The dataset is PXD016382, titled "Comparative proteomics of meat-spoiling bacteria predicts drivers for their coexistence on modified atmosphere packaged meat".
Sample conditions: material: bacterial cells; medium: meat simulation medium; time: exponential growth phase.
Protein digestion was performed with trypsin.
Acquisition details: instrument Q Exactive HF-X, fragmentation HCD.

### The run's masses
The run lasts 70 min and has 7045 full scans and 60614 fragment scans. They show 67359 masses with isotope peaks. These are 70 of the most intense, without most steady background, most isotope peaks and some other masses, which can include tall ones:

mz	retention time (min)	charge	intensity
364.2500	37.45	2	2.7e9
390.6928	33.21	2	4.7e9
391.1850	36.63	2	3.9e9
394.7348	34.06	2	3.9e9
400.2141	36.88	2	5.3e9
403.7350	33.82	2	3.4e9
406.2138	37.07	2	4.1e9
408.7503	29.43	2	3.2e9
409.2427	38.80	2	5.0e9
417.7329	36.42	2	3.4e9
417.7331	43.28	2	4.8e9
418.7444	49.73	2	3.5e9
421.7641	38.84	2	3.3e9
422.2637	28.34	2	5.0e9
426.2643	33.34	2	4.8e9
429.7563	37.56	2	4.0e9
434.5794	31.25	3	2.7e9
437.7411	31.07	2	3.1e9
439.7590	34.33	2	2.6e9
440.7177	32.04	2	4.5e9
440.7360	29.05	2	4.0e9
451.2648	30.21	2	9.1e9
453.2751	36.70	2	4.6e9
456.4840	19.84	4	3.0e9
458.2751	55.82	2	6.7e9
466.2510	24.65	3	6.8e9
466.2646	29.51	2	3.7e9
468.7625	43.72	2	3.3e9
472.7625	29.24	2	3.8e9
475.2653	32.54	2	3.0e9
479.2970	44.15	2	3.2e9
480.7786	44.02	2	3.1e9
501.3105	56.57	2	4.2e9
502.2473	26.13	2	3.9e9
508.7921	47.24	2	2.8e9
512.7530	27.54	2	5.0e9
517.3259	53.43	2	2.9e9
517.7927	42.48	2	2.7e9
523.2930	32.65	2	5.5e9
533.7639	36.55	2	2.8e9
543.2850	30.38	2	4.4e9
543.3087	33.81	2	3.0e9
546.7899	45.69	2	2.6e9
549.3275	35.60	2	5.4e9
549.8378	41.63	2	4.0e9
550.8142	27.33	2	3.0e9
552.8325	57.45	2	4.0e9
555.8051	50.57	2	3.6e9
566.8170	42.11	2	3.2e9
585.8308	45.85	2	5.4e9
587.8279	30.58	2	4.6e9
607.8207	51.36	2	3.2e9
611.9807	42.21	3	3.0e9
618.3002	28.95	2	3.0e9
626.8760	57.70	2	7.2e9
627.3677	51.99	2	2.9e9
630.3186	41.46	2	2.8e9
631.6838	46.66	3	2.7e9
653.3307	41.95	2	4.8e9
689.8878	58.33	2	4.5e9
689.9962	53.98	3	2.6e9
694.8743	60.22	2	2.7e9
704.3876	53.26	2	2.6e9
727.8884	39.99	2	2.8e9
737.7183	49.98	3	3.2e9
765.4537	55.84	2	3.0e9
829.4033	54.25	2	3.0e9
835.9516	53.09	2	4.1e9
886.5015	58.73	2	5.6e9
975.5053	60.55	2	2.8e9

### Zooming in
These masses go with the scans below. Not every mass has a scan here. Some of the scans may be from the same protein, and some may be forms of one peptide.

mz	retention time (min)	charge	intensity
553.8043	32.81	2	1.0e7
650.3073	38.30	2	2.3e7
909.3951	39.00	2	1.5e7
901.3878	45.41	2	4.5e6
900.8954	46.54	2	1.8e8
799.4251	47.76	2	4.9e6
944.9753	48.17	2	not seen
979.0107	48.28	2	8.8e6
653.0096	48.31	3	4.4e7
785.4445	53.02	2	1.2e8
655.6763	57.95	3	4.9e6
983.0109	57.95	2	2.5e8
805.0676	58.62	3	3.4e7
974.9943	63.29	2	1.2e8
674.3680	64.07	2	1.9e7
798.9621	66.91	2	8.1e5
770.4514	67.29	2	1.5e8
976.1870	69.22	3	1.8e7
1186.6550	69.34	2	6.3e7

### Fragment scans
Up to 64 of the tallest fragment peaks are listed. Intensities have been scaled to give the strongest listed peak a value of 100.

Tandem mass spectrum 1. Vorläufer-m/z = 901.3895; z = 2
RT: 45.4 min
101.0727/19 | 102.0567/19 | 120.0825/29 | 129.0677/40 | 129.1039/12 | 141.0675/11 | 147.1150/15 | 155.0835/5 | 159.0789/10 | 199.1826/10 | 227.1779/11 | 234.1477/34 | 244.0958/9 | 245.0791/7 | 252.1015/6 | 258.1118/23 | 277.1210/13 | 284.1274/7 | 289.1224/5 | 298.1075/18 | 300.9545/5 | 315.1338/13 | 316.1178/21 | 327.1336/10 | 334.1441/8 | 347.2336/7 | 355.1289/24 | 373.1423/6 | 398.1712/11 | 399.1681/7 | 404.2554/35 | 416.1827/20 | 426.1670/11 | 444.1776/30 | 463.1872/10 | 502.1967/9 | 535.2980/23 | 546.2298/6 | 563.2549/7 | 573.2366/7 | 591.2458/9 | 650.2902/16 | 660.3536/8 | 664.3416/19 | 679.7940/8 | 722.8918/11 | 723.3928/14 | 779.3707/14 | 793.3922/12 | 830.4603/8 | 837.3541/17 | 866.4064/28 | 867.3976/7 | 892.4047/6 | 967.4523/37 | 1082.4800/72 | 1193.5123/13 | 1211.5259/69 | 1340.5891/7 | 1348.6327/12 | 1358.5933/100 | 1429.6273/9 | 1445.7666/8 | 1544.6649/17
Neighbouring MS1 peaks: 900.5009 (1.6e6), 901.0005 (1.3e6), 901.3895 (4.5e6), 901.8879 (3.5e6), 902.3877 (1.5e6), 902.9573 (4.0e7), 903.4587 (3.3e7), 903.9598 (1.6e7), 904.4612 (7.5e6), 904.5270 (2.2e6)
Explained peaks:
  147.1150 y1 +K
  234.1477 y2 +S
  347.2336 y3 +L
  404.2554 y4 +G
  535.2980 y5 +M
  664.3416 y6 +E
  779.3707 y7 +D
  866.4064 y8 +S
  967.4523 y9 +T
  1082.4800 y10 +D
  1211.5259 y11 +E
  1358.5933 y12 +F
  1429.6273 y13 +A
  1544.6649 y14 +N[Deamidated]
  837.3541 y15++ +E
  129.0677 b2 +GA
  258.1118 b3 +E
  373.1423 b4 +N[Deamidated]
  444.1776 b5 +A
  591.2458 b6 +F
  129.1039 y1-H2O
  1193.5123 y11-H2O
  1340.5891 y12-H2O
  355.1289 b4-H2O
  426.1670 b5-H2O
  573.2366 b6-H2O
  101.0727 a2
  416.1827 a5
  563.2549 a6
  245.0791 int EN[Deamidated]
  277.1210 int FE
  298.1075 int AEN[Deamidated]-H2O
  316.1178 int AEN[Deamidated]
  334.1441 int N[Deamidated]AF
  463.1872 int EN[Deamidated]AF
  102.0567 imm. E
  120.0825 imm. F
Proposed peptide: GAEN[Deamidated]AFEDTSDEMGLSK 99%
Protein: Glutamine synthetase (glnA, A0A9Q3XSG2)

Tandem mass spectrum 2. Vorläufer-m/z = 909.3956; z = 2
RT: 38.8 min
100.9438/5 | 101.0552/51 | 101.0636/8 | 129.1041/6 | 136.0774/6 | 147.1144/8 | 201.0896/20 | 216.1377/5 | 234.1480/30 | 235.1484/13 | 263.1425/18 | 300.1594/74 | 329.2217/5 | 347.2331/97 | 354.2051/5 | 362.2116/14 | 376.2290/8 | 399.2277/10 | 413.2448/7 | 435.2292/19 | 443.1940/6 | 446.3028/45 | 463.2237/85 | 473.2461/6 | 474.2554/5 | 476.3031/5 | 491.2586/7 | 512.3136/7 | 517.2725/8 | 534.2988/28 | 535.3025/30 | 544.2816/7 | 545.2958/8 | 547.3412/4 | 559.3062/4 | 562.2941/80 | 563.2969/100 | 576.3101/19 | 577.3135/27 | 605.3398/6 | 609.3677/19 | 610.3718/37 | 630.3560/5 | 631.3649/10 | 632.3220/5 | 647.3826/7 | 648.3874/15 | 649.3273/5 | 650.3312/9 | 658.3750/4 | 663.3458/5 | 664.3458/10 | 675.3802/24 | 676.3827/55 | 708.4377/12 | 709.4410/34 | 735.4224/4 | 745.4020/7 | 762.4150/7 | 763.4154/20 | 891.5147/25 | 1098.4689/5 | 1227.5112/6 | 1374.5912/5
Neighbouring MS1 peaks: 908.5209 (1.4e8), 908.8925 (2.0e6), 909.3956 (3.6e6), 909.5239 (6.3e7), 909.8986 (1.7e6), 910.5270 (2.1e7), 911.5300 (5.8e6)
Explained peaks:
  147.1144 y1 +K
  234.1480 y2 +S
  347.2331 y3 +L
  1098.4689 y10
  1227.5112 y11 +E
  1374.5912 y12 +F
  443.1940 b5
  129.1041 y1-H2O
  216.1377 y2-H2O
  329.2217 y3-H2O
Proposed peptide: GAENAFEDTSDEM[Oxidation]GLSK with an M+1 precursor 70%
Protein: Glutamine synthetase (glnA, A0A9Q3XSG2), if the peptide is right

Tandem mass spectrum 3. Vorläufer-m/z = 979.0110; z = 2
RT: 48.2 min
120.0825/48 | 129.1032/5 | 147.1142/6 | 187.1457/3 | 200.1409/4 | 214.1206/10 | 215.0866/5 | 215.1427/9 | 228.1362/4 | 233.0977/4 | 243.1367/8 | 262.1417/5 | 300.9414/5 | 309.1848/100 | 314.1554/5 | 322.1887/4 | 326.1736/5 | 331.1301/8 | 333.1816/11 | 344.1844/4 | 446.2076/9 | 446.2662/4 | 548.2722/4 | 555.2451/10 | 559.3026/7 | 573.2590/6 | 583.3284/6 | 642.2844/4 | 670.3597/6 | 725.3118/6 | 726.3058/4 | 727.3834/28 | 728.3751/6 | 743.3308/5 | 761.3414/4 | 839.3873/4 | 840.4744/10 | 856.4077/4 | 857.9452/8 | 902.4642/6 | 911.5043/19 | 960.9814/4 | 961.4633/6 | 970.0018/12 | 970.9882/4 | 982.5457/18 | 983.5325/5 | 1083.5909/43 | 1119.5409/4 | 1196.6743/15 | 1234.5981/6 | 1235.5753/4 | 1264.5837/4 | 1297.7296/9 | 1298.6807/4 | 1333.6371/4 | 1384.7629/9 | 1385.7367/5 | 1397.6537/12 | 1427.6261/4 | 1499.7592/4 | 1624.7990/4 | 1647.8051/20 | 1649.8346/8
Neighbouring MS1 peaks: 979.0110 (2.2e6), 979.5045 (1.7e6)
Explained peaks:
  147.1142 y1 +K
  262.1417 y2 +D
  333.1816 y3 +A
  446.2662 y4 +I
  583.3284 y5 +H
  670.3597 y6 +S
  727.3834 y7 +G
  840.4744 y8 +I
  911.5043 y9 +A
  982.5457 y10 +A
  1083.5909 y11 +T
  1196.6743 y12 +I
  1297.7296 y13 +T
  1384.7629 y14 +S
  857.9452 y17++ +TND
  243.1367 b2 +EL
  344.1844 b3 +T
  573.2590 b5 +ND
  761.3414 b7 +ST
  129.1032 y1-H2O
  326.1736 b3-H2O
  555.2451 b5-H2O
  642.2844 b6-H2O
  743.3308 b7-H2O
  856.4077 b8-H2O
  215.1427 a2
  970.0018 prec-H2O++
  322.1887 int HIA
  331.1301 int TND
Proposed peptide: ELTNDSTITAAIGSHIADK 99%
Protein: Glutamine synthetase (glnA, A0A9Q3XSG2)

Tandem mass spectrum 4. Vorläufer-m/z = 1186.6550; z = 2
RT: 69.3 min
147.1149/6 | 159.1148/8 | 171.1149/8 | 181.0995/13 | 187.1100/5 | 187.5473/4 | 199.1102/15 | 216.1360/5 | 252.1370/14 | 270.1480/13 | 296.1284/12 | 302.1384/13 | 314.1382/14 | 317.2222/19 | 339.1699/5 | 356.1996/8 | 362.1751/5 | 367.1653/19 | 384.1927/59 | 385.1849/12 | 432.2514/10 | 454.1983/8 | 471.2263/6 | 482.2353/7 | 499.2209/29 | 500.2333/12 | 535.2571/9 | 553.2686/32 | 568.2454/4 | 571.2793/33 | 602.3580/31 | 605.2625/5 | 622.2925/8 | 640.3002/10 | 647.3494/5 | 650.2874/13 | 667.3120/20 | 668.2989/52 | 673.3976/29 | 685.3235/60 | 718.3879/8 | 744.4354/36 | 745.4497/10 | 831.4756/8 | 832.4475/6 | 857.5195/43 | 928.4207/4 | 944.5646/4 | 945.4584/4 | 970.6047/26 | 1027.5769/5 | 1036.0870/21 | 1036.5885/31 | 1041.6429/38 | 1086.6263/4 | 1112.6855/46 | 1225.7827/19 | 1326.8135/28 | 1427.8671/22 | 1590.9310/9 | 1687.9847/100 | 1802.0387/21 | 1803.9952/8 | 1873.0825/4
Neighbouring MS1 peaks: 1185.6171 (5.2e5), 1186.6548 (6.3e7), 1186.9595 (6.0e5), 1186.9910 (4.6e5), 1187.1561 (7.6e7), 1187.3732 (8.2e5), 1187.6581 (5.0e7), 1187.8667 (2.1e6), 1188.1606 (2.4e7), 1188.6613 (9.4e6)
Explained peaks:
  147.1149 y1 +K
  317.2222 y3 +GI
  432.2514 y4 +D
  602.3580 y6 +GL
  673.3976 y7 +A
  744.4354 y8 +A
  857.5195 y9 +L
  970.6047 y10 +I
  1041.6429 y11 +A
  1112.6855 y12 +A
  1326.8135 y14 +TL
  1427.8671 y15 +T
  1590.9310 y16 +Y
  1687.9847 y17 +P
  1802.0387 y18 +N
  1036.0870 y21++ +PTA
  187.1100 b2 +SV
  302.1384 b3 +D
  571.2793 b6 +PTA
  685.3235 b7 +N
  1027.5769 y21-NH3++
  482.2353 b5-H2O
  553.2686 b6-H2O
  667.3120 b7-H2O
  668.2989 b7-NH3
  928.4207 b9-NH3
  159.1148 a2
  171.1149 int GL
  181.0995 int PT-H2O
  199.1102 int PT
  252.1370 int PTA-H2O
  270.1480 int PTA
  296.1284 int DPT-H2O
  314.1382 int DPT
  362.1751 int PYT
  384.1927 int PTAN
  647.3494 int PYTTLA
  1036.5885 y21++ iso1
Proposed peptide: SVDPTANPYTTLAAILAAGLDGIK 99%
Protein: Glutamine synthetase (glnA, A0A9Q3XSG2)

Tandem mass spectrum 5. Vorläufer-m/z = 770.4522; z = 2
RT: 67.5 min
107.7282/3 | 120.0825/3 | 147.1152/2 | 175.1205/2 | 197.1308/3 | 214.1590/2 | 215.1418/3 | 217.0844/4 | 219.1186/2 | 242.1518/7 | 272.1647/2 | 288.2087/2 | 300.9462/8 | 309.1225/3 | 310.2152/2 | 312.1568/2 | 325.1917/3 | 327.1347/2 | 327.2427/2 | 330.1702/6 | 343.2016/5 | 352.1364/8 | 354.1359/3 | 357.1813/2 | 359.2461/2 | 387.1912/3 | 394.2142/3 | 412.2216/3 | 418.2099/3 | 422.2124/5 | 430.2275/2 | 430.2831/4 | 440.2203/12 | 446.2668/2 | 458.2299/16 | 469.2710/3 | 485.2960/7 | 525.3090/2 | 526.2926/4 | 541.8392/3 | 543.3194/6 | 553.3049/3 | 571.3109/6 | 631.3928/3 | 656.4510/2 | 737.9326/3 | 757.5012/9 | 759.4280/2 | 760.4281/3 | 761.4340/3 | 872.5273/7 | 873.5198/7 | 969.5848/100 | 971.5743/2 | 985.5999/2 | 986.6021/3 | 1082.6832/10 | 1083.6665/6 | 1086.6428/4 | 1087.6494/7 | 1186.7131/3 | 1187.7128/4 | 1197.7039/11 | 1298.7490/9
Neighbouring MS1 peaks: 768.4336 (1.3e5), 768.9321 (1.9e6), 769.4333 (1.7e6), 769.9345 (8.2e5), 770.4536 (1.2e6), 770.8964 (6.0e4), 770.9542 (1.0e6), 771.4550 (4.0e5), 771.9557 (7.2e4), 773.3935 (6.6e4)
Explained peaks:
  175.1205 y1 +R
  288.2087 y2 +I
  359.2461 y3 +A
  430.2831 y4 +A
  656.4510 y6 +LL
  757.5012 y7 +T
  872.5273 y8 +D
  969.5848 y9 +P
  485.2960 y9++
  1082.6832 y10 +L
  541.8392 y10++
  1197.7039 y11 +D
  1298.7490 y12 +T
  242.1518 b3 +AGI
  343.2016 b4 +T
  458.2299 b5 +D
  571.3109 b6 +L
  325.1917 b4-H2O
  440.2203 b5-H2O
  553.3049 b6-H2O
  214.1590 a3
  543.3194 a6
  761.4340 prec-H2O++
  197.1308 int IT-H2O
  215.1418 int IT
  217.0844 int TD
  272.1647 int GIT
  312.1568 int ITD-H2O
  330.1702 int ITD
  387.1912 int GITD
Proposed peptide: AGITDLPDTLLAAIR 99%
Protein: Glutamine synthetase (glnA, A0A9Q3XSG2)

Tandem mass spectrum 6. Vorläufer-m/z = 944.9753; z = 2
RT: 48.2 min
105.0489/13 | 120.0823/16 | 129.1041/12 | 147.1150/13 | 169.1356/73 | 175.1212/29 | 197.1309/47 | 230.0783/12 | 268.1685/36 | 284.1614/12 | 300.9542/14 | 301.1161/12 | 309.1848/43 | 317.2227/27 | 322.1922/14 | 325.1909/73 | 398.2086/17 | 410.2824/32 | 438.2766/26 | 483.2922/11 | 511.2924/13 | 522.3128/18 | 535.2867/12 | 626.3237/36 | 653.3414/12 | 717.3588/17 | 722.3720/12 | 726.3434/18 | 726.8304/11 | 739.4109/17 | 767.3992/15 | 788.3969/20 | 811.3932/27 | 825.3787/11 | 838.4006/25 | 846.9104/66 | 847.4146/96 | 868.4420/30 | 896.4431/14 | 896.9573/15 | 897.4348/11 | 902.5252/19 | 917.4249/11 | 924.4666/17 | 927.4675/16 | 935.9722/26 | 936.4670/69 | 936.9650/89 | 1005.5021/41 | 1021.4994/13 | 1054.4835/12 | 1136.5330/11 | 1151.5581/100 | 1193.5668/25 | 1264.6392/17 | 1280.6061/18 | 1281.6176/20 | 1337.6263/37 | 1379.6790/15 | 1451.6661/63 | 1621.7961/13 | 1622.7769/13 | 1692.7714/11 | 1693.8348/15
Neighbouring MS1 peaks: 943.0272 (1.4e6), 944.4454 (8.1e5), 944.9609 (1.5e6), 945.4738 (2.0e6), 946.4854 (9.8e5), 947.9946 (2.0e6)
Explained peaks:
  175.1212 y1 +R
  322.1922 y2 +F
  522.3128 y4 +SL
  653.3414 y5 +M
  767.3992 y6 +N
  868.4420 y7 +T
  1005.5021 y8 +H
  1136.5330 y9 +M
  1193.5668 y10 +G
  1280.6061 y11 +S
  1337.6263 y12 +G
  1451.6661 y13 +N
  726.3434 y13++
  1621.7961 y15 +GI
  811.3932 y15++
  846.9104 y16++ +A
  896.4431 y17++ +V
  197.1309 b2 +PV
  268.1685 b3 +A
  325.1909 b4 +G
  438.2766 b5 +I
  1021.4994 b11
  838.4006 y16-NH3++
  535.2867 b6-NH3
  169.1356 a2
  410.2824 a5
  935.9722 prec-H2O++
  936.4670 prec-NH3++
  120.0823 imm. F
  847.4146 y16++ iso1
  936.9650 prec-NH3++ iso1
  1281.6176 y11 iso1
Proposed peptide: PVAGINGSGMHTNMSLFR 99%
Protein: Glutamine synthetase (glnA, A0A9Q3XSG2)

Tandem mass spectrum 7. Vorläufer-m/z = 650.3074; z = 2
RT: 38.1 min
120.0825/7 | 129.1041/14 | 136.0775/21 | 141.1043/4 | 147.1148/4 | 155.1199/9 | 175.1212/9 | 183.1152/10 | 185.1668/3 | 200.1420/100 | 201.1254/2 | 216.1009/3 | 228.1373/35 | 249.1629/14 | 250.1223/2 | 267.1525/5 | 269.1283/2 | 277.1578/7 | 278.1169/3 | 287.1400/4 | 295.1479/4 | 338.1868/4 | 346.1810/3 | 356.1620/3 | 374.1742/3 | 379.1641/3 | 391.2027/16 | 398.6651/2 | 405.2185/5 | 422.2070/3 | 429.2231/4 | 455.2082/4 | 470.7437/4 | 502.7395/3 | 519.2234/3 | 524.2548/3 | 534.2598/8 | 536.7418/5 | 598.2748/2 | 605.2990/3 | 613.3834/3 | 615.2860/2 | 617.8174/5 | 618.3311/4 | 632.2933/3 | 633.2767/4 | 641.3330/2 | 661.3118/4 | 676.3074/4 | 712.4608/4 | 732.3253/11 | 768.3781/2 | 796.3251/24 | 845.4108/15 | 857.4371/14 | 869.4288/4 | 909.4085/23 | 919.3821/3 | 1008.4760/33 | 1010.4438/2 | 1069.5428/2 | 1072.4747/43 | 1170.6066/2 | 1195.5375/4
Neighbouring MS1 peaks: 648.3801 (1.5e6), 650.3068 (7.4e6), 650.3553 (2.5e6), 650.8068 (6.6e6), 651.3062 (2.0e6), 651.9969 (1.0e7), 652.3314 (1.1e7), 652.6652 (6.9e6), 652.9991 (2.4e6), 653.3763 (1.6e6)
Explained peaks:
  175.1212 y1 +R
  405.2185 y3 +TE
  534.2598 y4 +E
  796.3251 y6 +M[Oxidation]D
  398.6651 y6++
  909.4085 y7 +L
  455.2082 y7++
  1072.4747 y8 +Y
  536.7418 y8++
  228.1373 b2 +NI
  391.2027 b3 +Y
  287.1400 y2-NH3
  732.3253 y6-CH4SO
  845.4108 y7-CH4SO
  1008.4760 y8-CH4SO
  374.1742 b3-NH3
  200.1420 a2
  249.1629 int IY-CO
  277.1578 int IY
  136.0775 imm. Y
Proposed peptide: NIYLM[Oxidation]DETER 98%
Protein: Glutamine synthetase (glnA, A0A9Q3XSG2)

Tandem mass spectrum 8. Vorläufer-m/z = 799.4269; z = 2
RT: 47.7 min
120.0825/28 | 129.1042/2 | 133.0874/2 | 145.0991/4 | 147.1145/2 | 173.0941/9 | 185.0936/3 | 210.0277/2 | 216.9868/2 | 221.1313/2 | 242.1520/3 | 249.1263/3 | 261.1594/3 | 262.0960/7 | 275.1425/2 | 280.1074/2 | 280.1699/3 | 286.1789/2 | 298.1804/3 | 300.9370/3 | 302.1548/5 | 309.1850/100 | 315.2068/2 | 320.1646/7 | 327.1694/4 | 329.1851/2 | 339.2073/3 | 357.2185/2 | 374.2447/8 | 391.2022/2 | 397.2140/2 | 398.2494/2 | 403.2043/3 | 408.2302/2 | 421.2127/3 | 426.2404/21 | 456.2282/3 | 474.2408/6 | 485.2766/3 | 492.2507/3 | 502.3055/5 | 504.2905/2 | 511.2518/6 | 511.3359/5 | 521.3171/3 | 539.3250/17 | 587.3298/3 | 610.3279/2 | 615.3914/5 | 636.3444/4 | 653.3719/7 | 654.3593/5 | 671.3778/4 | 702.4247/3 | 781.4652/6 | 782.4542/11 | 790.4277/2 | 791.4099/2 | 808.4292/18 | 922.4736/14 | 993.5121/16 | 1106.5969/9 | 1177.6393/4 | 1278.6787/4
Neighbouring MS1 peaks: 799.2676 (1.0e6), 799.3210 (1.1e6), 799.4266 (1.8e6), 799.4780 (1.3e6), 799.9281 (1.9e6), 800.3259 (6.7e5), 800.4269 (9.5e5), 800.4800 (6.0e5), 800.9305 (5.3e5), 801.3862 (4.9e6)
Explained peaks:
  147.1145 y1 +K
  397.2140 y3 +SY
  511.2518 y4 +N
  610.3279 y5 +V
  808.4292 y7 +PT
  922.4736 y8 +N
  993.5121 y9 +A
  1106.5969 y10 +L
  1177.6393 y11 +A
  1278.6787 y12 +T
  173.0941 b2 +TA
  320.1646 b3 +F
  421.2127 b4 +T
  492.2507 b5 +A
  129.1042 y1-H2O
  791.4099 y7-NH3
  302.1548 b3-H2O
  403.2043 b4-H2O
  474.2408 b5-H2O
  587.3298 b6-H2O
  145.0991 a2
  280.1699 int PTV-H2O
  286.1789 int TAL
  298.1804 int PTV
  357.2185 int TALA
  391.2022 int AFTA
  120.0825 imm. F
Proposed peptide: TAFTALANPTVNSYK 99%
Protein: Glutamine synthetase (glnA, A0A9Q3XSG2)

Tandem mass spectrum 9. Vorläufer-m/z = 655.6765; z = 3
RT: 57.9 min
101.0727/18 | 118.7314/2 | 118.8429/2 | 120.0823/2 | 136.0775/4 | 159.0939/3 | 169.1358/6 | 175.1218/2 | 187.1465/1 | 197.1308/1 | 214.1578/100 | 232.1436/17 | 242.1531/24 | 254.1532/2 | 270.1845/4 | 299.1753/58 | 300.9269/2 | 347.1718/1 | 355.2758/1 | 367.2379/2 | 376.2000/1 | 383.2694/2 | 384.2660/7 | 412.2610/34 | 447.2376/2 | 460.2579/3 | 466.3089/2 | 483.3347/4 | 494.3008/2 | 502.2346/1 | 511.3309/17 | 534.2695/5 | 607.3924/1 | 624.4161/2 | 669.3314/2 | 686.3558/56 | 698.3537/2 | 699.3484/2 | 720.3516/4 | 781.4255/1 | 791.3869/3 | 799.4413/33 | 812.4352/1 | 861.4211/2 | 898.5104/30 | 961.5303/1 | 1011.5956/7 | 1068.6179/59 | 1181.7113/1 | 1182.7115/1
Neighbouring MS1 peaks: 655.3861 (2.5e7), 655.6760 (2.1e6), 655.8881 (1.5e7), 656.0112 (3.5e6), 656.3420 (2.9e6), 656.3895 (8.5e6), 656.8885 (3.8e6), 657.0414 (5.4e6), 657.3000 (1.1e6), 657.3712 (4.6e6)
Explained peaks:
  175.1218 y1 +R
  376.2000 y3 +SN
  447.2376 y4 +A
  534.2695 y5 +S
  720.3516 y6 +W
  791.3869 y7 +A
  197.1308 b2-H2O
  698.3537 b7-H2O
  187.1465 a2
  120.0823 imm. F
  136.0775 imm. Y
  159.0939 imm. W
Proposed peptide: LTPGFEAPVYVAWSASNR 90%
Protein: Glutamine synthetase (glnA, A0A9Q3XSG2)

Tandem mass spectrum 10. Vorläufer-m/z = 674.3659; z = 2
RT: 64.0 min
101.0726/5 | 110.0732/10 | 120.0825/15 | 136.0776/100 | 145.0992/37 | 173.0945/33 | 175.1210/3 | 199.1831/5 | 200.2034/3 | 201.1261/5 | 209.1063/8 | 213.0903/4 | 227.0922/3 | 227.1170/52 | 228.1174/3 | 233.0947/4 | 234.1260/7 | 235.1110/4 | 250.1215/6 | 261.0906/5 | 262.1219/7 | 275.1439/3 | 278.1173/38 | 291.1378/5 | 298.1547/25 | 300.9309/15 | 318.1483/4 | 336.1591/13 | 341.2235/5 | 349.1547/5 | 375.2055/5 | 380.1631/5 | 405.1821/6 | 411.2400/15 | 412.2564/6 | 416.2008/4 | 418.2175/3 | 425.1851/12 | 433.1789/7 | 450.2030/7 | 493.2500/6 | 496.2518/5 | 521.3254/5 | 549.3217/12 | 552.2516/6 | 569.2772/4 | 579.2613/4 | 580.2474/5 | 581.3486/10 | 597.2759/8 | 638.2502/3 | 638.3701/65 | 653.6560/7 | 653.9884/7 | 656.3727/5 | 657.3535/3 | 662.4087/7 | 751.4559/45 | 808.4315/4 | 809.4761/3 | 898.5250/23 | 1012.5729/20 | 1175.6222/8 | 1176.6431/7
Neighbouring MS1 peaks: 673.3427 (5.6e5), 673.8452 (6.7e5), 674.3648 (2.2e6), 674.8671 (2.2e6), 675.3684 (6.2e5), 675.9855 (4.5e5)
Explained peaks:
  227.1170 y2 +HA
  298.1547 y3 +A
  411.2400 y4 +L
  581.3486 y6 +GL
  638.3701 y7 +G
  751.4559 y8 +L
  898.5250 y9 +F
  1012.5729 y10 +N
  173.0945 b2 +TA
  336.1591 b3 +Y
  450.2030 b4 +N
  597.2759 b5 +F
  209.1063 y2-H2O
  318.1483 b3-H2O
  433.1789 b4-NH3
  579.2613 b5-H2O
  580.2474 b5-NH3
  145.0992 a2
  569.2772 a5
  234.1260 int NF-CO
  235.1110 int AY
  250.1215 int YN-CO
  262.1219 int NF
  278.1173 int YN
  341.2235 int LGGL
  349.1547 int AYN
  375.2055 int NFL
  425.1851 int YNF
  110.0732 imm. H
  120.0825 imm. F
  136.0776 imm. Y
Proposed peptide: TAYNFLGGLLAHA 99%
Protein: Glutamine synthetase (glnA, A0A9Q3XSG2)

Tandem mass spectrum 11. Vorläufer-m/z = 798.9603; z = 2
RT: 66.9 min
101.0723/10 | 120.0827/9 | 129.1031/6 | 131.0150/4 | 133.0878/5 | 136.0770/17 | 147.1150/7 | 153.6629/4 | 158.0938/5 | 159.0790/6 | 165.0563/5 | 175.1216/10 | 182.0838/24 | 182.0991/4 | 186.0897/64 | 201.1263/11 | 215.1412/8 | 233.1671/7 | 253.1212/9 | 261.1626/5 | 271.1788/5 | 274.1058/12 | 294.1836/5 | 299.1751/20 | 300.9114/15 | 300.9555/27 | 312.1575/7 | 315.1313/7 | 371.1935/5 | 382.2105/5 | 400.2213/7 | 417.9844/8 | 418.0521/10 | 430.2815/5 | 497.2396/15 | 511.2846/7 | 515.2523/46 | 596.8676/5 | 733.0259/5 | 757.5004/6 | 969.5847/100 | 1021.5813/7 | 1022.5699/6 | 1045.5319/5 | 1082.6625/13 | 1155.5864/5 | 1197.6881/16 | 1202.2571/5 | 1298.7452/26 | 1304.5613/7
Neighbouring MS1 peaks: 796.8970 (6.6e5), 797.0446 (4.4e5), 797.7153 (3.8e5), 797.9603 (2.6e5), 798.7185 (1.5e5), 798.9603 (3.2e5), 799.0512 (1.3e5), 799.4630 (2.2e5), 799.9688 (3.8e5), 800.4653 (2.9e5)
Compared with scan 5, the neutral mass is about 57.02 Da heavier. The peaks in common include scan 5's y1, y4, y7, y9, y10, y11 and y12. Moved by the same mass: that scan's b3 to 299.1751, b4 to 400.2213, b5 to 515.2523.
Explained peaks:
  175.1216 y1 +R
  430.2815 y4 +AAI
  757.5004 y7 +TLL
  969.5847 y9 +PD
  1082.6625 y10 +L
  1197.6881 y11 +D
  1298.7452 y12 +T
  186.0897 b2 +[Carbamidomethyl]-AG
  299.1751 b3 +I
  400.2213 b4 +T
  515.2523 b5 +D
  382.2105 b4-H2O
  497.2396 b5-H2O
  101.0723 a1
  158.0938 a2
  271.1788 a3
  215.1412 int IT
Proposed peptide: [Carbamidomethyl]-AGITDLPDTLLAAIR 75%
Protein: Glutamine synthetase (glnA, A0A9Q3XSG2), if the peptide is right

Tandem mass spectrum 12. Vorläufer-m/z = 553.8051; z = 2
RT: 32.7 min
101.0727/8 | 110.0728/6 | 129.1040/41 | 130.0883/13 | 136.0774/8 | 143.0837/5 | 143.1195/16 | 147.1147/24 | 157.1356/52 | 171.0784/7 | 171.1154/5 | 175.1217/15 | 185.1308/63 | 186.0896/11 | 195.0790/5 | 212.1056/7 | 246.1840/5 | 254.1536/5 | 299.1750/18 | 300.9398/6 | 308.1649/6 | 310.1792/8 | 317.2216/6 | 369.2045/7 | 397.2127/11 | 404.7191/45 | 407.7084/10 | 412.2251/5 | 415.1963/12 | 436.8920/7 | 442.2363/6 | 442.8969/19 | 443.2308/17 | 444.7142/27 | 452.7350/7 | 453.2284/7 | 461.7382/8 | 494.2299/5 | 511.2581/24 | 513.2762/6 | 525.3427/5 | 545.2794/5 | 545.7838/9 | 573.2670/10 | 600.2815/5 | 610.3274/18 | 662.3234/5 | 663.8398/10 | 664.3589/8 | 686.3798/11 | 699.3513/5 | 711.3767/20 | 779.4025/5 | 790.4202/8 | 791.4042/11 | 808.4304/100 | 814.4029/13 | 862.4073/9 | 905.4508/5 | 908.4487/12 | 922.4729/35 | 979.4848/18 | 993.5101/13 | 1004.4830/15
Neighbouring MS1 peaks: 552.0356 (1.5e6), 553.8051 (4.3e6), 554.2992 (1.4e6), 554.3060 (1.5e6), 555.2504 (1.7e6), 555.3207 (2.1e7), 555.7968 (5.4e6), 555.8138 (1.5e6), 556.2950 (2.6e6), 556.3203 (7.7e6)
Compared with scan 8, the neutral mass is about 491.24 Da lighter. Recurring here: that scan's y1, y3, y4, y5, y7, y8 and y9.
Explained peaks:
  147.1147 y1 +K
  310.1792 y2 +Y
  397.2127 y3 +S
  511.2581 y4 +N
  610.3274 y5 +V
  711.3767 y6 +T
  808.4304 y7 +P
  404.7191 y7++
  922.4729 y8 +N
  461.7382 y8++
  993.5101 y9 +A
  185.1308 b2 +LA
  299.1750 b3 +N
  129.1040 y1-H2O
  130.0883 y1-NH3
  494.2299 y4-NH3
  790.4202 y7-H2O
  791.4042 y7-NH3
  905.4508 y8-NH3
  452.7350 y8-H2O++
  453.2284 y8-NH3++
  157.1356 a2
  186.0896 int AN
  212.1056 int NP
  412.2251 int NPTV
  662.3234 int PTVNSY
  136.0774 imm. Y
Proposed peptide: LANPTVNSYK 99%
Protein: Glutamine synthetase (glnA, A0A9Q3XSG2)

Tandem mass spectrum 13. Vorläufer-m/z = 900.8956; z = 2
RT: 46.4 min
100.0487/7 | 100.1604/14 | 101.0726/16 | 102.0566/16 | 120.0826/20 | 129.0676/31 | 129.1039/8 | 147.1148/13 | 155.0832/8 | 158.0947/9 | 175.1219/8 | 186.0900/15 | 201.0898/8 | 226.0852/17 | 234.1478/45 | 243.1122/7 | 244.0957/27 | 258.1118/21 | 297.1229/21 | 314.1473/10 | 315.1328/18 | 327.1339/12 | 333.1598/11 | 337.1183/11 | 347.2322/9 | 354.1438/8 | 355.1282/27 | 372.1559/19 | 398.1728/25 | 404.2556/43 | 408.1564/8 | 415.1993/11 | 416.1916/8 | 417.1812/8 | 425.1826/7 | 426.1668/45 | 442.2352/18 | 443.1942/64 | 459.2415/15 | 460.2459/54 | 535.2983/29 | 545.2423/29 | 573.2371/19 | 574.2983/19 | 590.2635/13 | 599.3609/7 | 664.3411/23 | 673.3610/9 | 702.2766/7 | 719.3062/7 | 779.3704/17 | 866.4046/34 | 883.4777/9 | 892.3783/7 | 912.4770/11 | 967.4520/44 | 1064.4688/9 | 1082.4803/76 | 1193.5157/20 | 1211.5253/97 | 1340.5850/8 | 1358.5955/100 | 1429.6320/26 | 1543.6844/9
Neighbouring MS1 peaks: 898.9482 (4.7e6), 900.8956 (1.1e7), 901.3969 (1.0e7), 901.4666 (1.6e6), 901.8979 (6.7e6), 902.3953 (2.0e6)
Against scan 1, the neutral mass is about 0.99 Da lighter. The peaks in common include scan 1's y6, y7, y8, y9, y10, y11, y12 and y13. Moved by the same mass: scan 1's b4 to 372.1559, b5 to 443.1942, b6 to 590.2635, y14 to 1543.6844.
Explained peaks:
  147.1148 y1 +K
  234.1478 y2 +S
  347.2322 y3 +L
  404.2556 y4 +G
  535.2983 y5 +M
  664.3411 y6 +E
  779.3704 y7 +D
  866.4046 y8 +S
  967.4520 y9 +T
  1082.4803 y10 +D
  1211.5253 y11 +E
  1358.5955 y12 +F
  1429.6320 y13 +A
  1543.6844 y14 +N
  129.0676 b2 +GA
  258.1118 b3 +E
  372.1559 b4 +N
  443.1942 b5 +A
  590.2635 b6 +F
  719.3062 b7 +E
  129.1039 y1-H2O
  1064.4688 y10-H2O
  1193.5157 y11-H2O
  1340.5850 y12-H2O
  354.1438 b4-H2O
  355.1282 b4-NH3
  425.1826 b5-H2O
  426.1668 b5-NH3
  573.2371 b6-NH3
  702.2766 b7-NH3
  101.0726 a2
  415.1993 a5
  892.3783 prec-NH3++
  158.0947 int NA-CO
  186.0900 int NA
  201.0898 int AE
  226.0852 int EN-H2O
  244.0957 int EN
  297.1229 int AEN-H2O
  315.1328 int AEN
  333.1598 int NAF
  102.0566 imm. E
  120.0826 imm. F
Proposed peptide: GAENAFEDTSDEMGLSK 99%
Protein: Glutamine synthetase (glnA, A0A9Q3XSG2)

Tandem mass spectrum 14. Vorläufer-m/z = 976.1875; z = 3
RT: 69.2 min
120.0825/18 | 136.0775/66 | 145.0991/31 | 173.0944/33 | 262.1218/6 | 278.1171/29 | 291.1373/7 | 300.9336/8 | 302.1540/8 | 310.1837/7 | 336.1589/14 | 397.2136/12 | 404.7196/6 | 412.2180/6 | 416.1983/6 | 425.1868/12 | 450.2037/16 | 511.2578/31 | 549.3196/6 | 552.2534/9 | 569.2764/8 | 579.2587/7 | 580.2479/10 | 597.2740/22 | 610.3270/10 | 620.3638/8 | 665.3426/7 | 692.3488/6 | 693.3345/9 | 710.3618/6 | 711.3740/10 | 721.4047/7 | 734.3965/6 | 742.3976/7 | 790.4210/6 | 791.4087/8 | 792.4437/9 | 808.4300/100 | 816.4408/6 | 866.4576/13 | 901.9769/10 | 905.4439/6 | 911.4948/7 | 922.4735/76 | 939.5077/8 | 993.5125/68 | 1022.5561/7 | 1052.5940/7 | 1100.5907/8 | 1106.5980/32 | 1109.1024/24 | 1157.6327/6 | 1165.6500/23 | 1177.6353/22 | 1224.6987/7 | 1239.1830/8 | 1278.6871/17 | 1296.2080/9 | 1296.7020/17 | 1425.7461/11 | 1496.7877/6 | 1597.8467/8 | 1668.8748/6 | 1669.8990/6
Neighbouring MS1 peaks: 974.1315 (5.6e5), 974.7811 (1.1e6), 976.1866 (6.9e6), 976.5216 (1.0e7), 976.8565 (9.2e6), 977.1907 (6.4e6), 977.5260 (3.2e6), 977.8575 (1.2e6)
Compared with scan 8, this peptide measures about 1328.70 Da heavier. Recurring here: that scan's y4, y5, y7, y8, y9, y10, y11 and y12.
Explained peaks:
  310.1837 y2 +YK
  397.2136 y3 +S
  511.2578 y4 +N
  610.3270 y5 +V
  711.3740 y6 +T
  808.4300 y7 +P
  404.7196 y7++
  922.4735 y8 +N
  993.5125 y9 +A
  1106.5980 y10 +L
  1177.6353 y11 +A
  1278.6871 y12 +T
  1425.7461 y13 +F
  1496.7877 y14 +A
  1597.8467 y15 +T
  1668.8748 y16 +A
  1109.1024 y22++
  1165.6500 y23++ +L
  1239.1830 y24++ +F
  1296.2080 y25++ +N
  173.0944 b2 +TA
  336.1589 b3 +Y
  450.2037 b4 +N
  597.2740 b5 +F
  710.3618 b6 +L
  790.4210 y7-H2O
  791.4087 y7-NH3
  905.4439 y8-NH3
  1100.5907 y22-NH3++
  579.2587 b5-H2O
  580.2479 b5-NH3
  692.3488 b6-H2O
  693.3345 b6-NH3
  742.3976 b15-H2O++
  866.4576 b17-H2O++
  901.9769 b18-H2O++
  145.0991 a2
  569.2764 a5
  262.1218 int NF
  278.1171 int YN
  425.1868 int YNF
  120.0825 imm. F
  136.0775 imm. Y
  1296.7020 y25++ iso1
Proposed peptide: TAYNFLGGLLAHATAFTALANPTVNSYK 99%
Protein: Glutamine synthetase (glnA, A0A9Q3XSG2)

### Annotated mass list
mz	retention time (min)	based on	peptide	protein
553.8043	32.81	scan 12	LANPTVNSYK	glnA
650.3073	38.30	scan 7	NIYLM[Oxidation]DETER	glnA
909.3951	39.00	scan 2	GAENAFEDTSDEM[Oxidation]GLSK with an M+1 precursor (uncertain)	glnA, if the peptide is right
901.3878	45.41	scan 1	GAEN[Deamidated]AFEDTSDEMGLSK	glnA
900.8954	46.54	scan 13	GAENAFEDTSDEMGLSK	glnA
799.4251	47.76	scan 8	TAFTALANPTVNSYK	glnA
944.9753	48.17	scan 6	PVAGINGSGMHTNMSLFR	glnA
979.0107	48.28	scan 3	ELTNDSTITAAIGSHIADK	glnA
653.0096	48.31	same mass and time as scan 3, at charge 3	ELTNDSTITAAIGSHIADK	glnA
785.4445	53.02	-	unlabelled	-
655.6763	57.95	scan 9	LTPGFEAPVYVAWSASNR	glnA
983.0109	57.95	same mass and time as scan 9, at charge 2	LTPGFEAPVYVAWSASNR	glnA
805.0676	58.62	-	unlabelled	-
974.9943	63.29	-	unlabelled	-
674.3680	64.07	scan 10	TAYNFLGGLLAHA	glnA
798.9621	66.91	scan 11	[Carbamidomethyl]-AGITDLPDTLLAAIR (uncertain)	glnA, if the peptide is right
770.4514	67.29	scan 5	AGITDLPDTLLAAIR	glnA
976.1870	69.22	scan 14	TAYNFLGGLLAHATAFTALANPTVNSYK	glnA
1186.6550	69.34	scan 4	SVDPTANPYTTLAAILAAGLDGIK	glnA

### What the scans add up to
- Scans 1, 3, 4, 5, 6, 7, 8, 9, 10, 12, 13 and 14: 11 peptides of Glutamine synthetase (glnA, A0A9Q3XSG2). These scans cover residues 239-301, 303-320, 340-363, 375-384 and 387-420 of its 448 residues. Scans 2 and 11 may belong here too.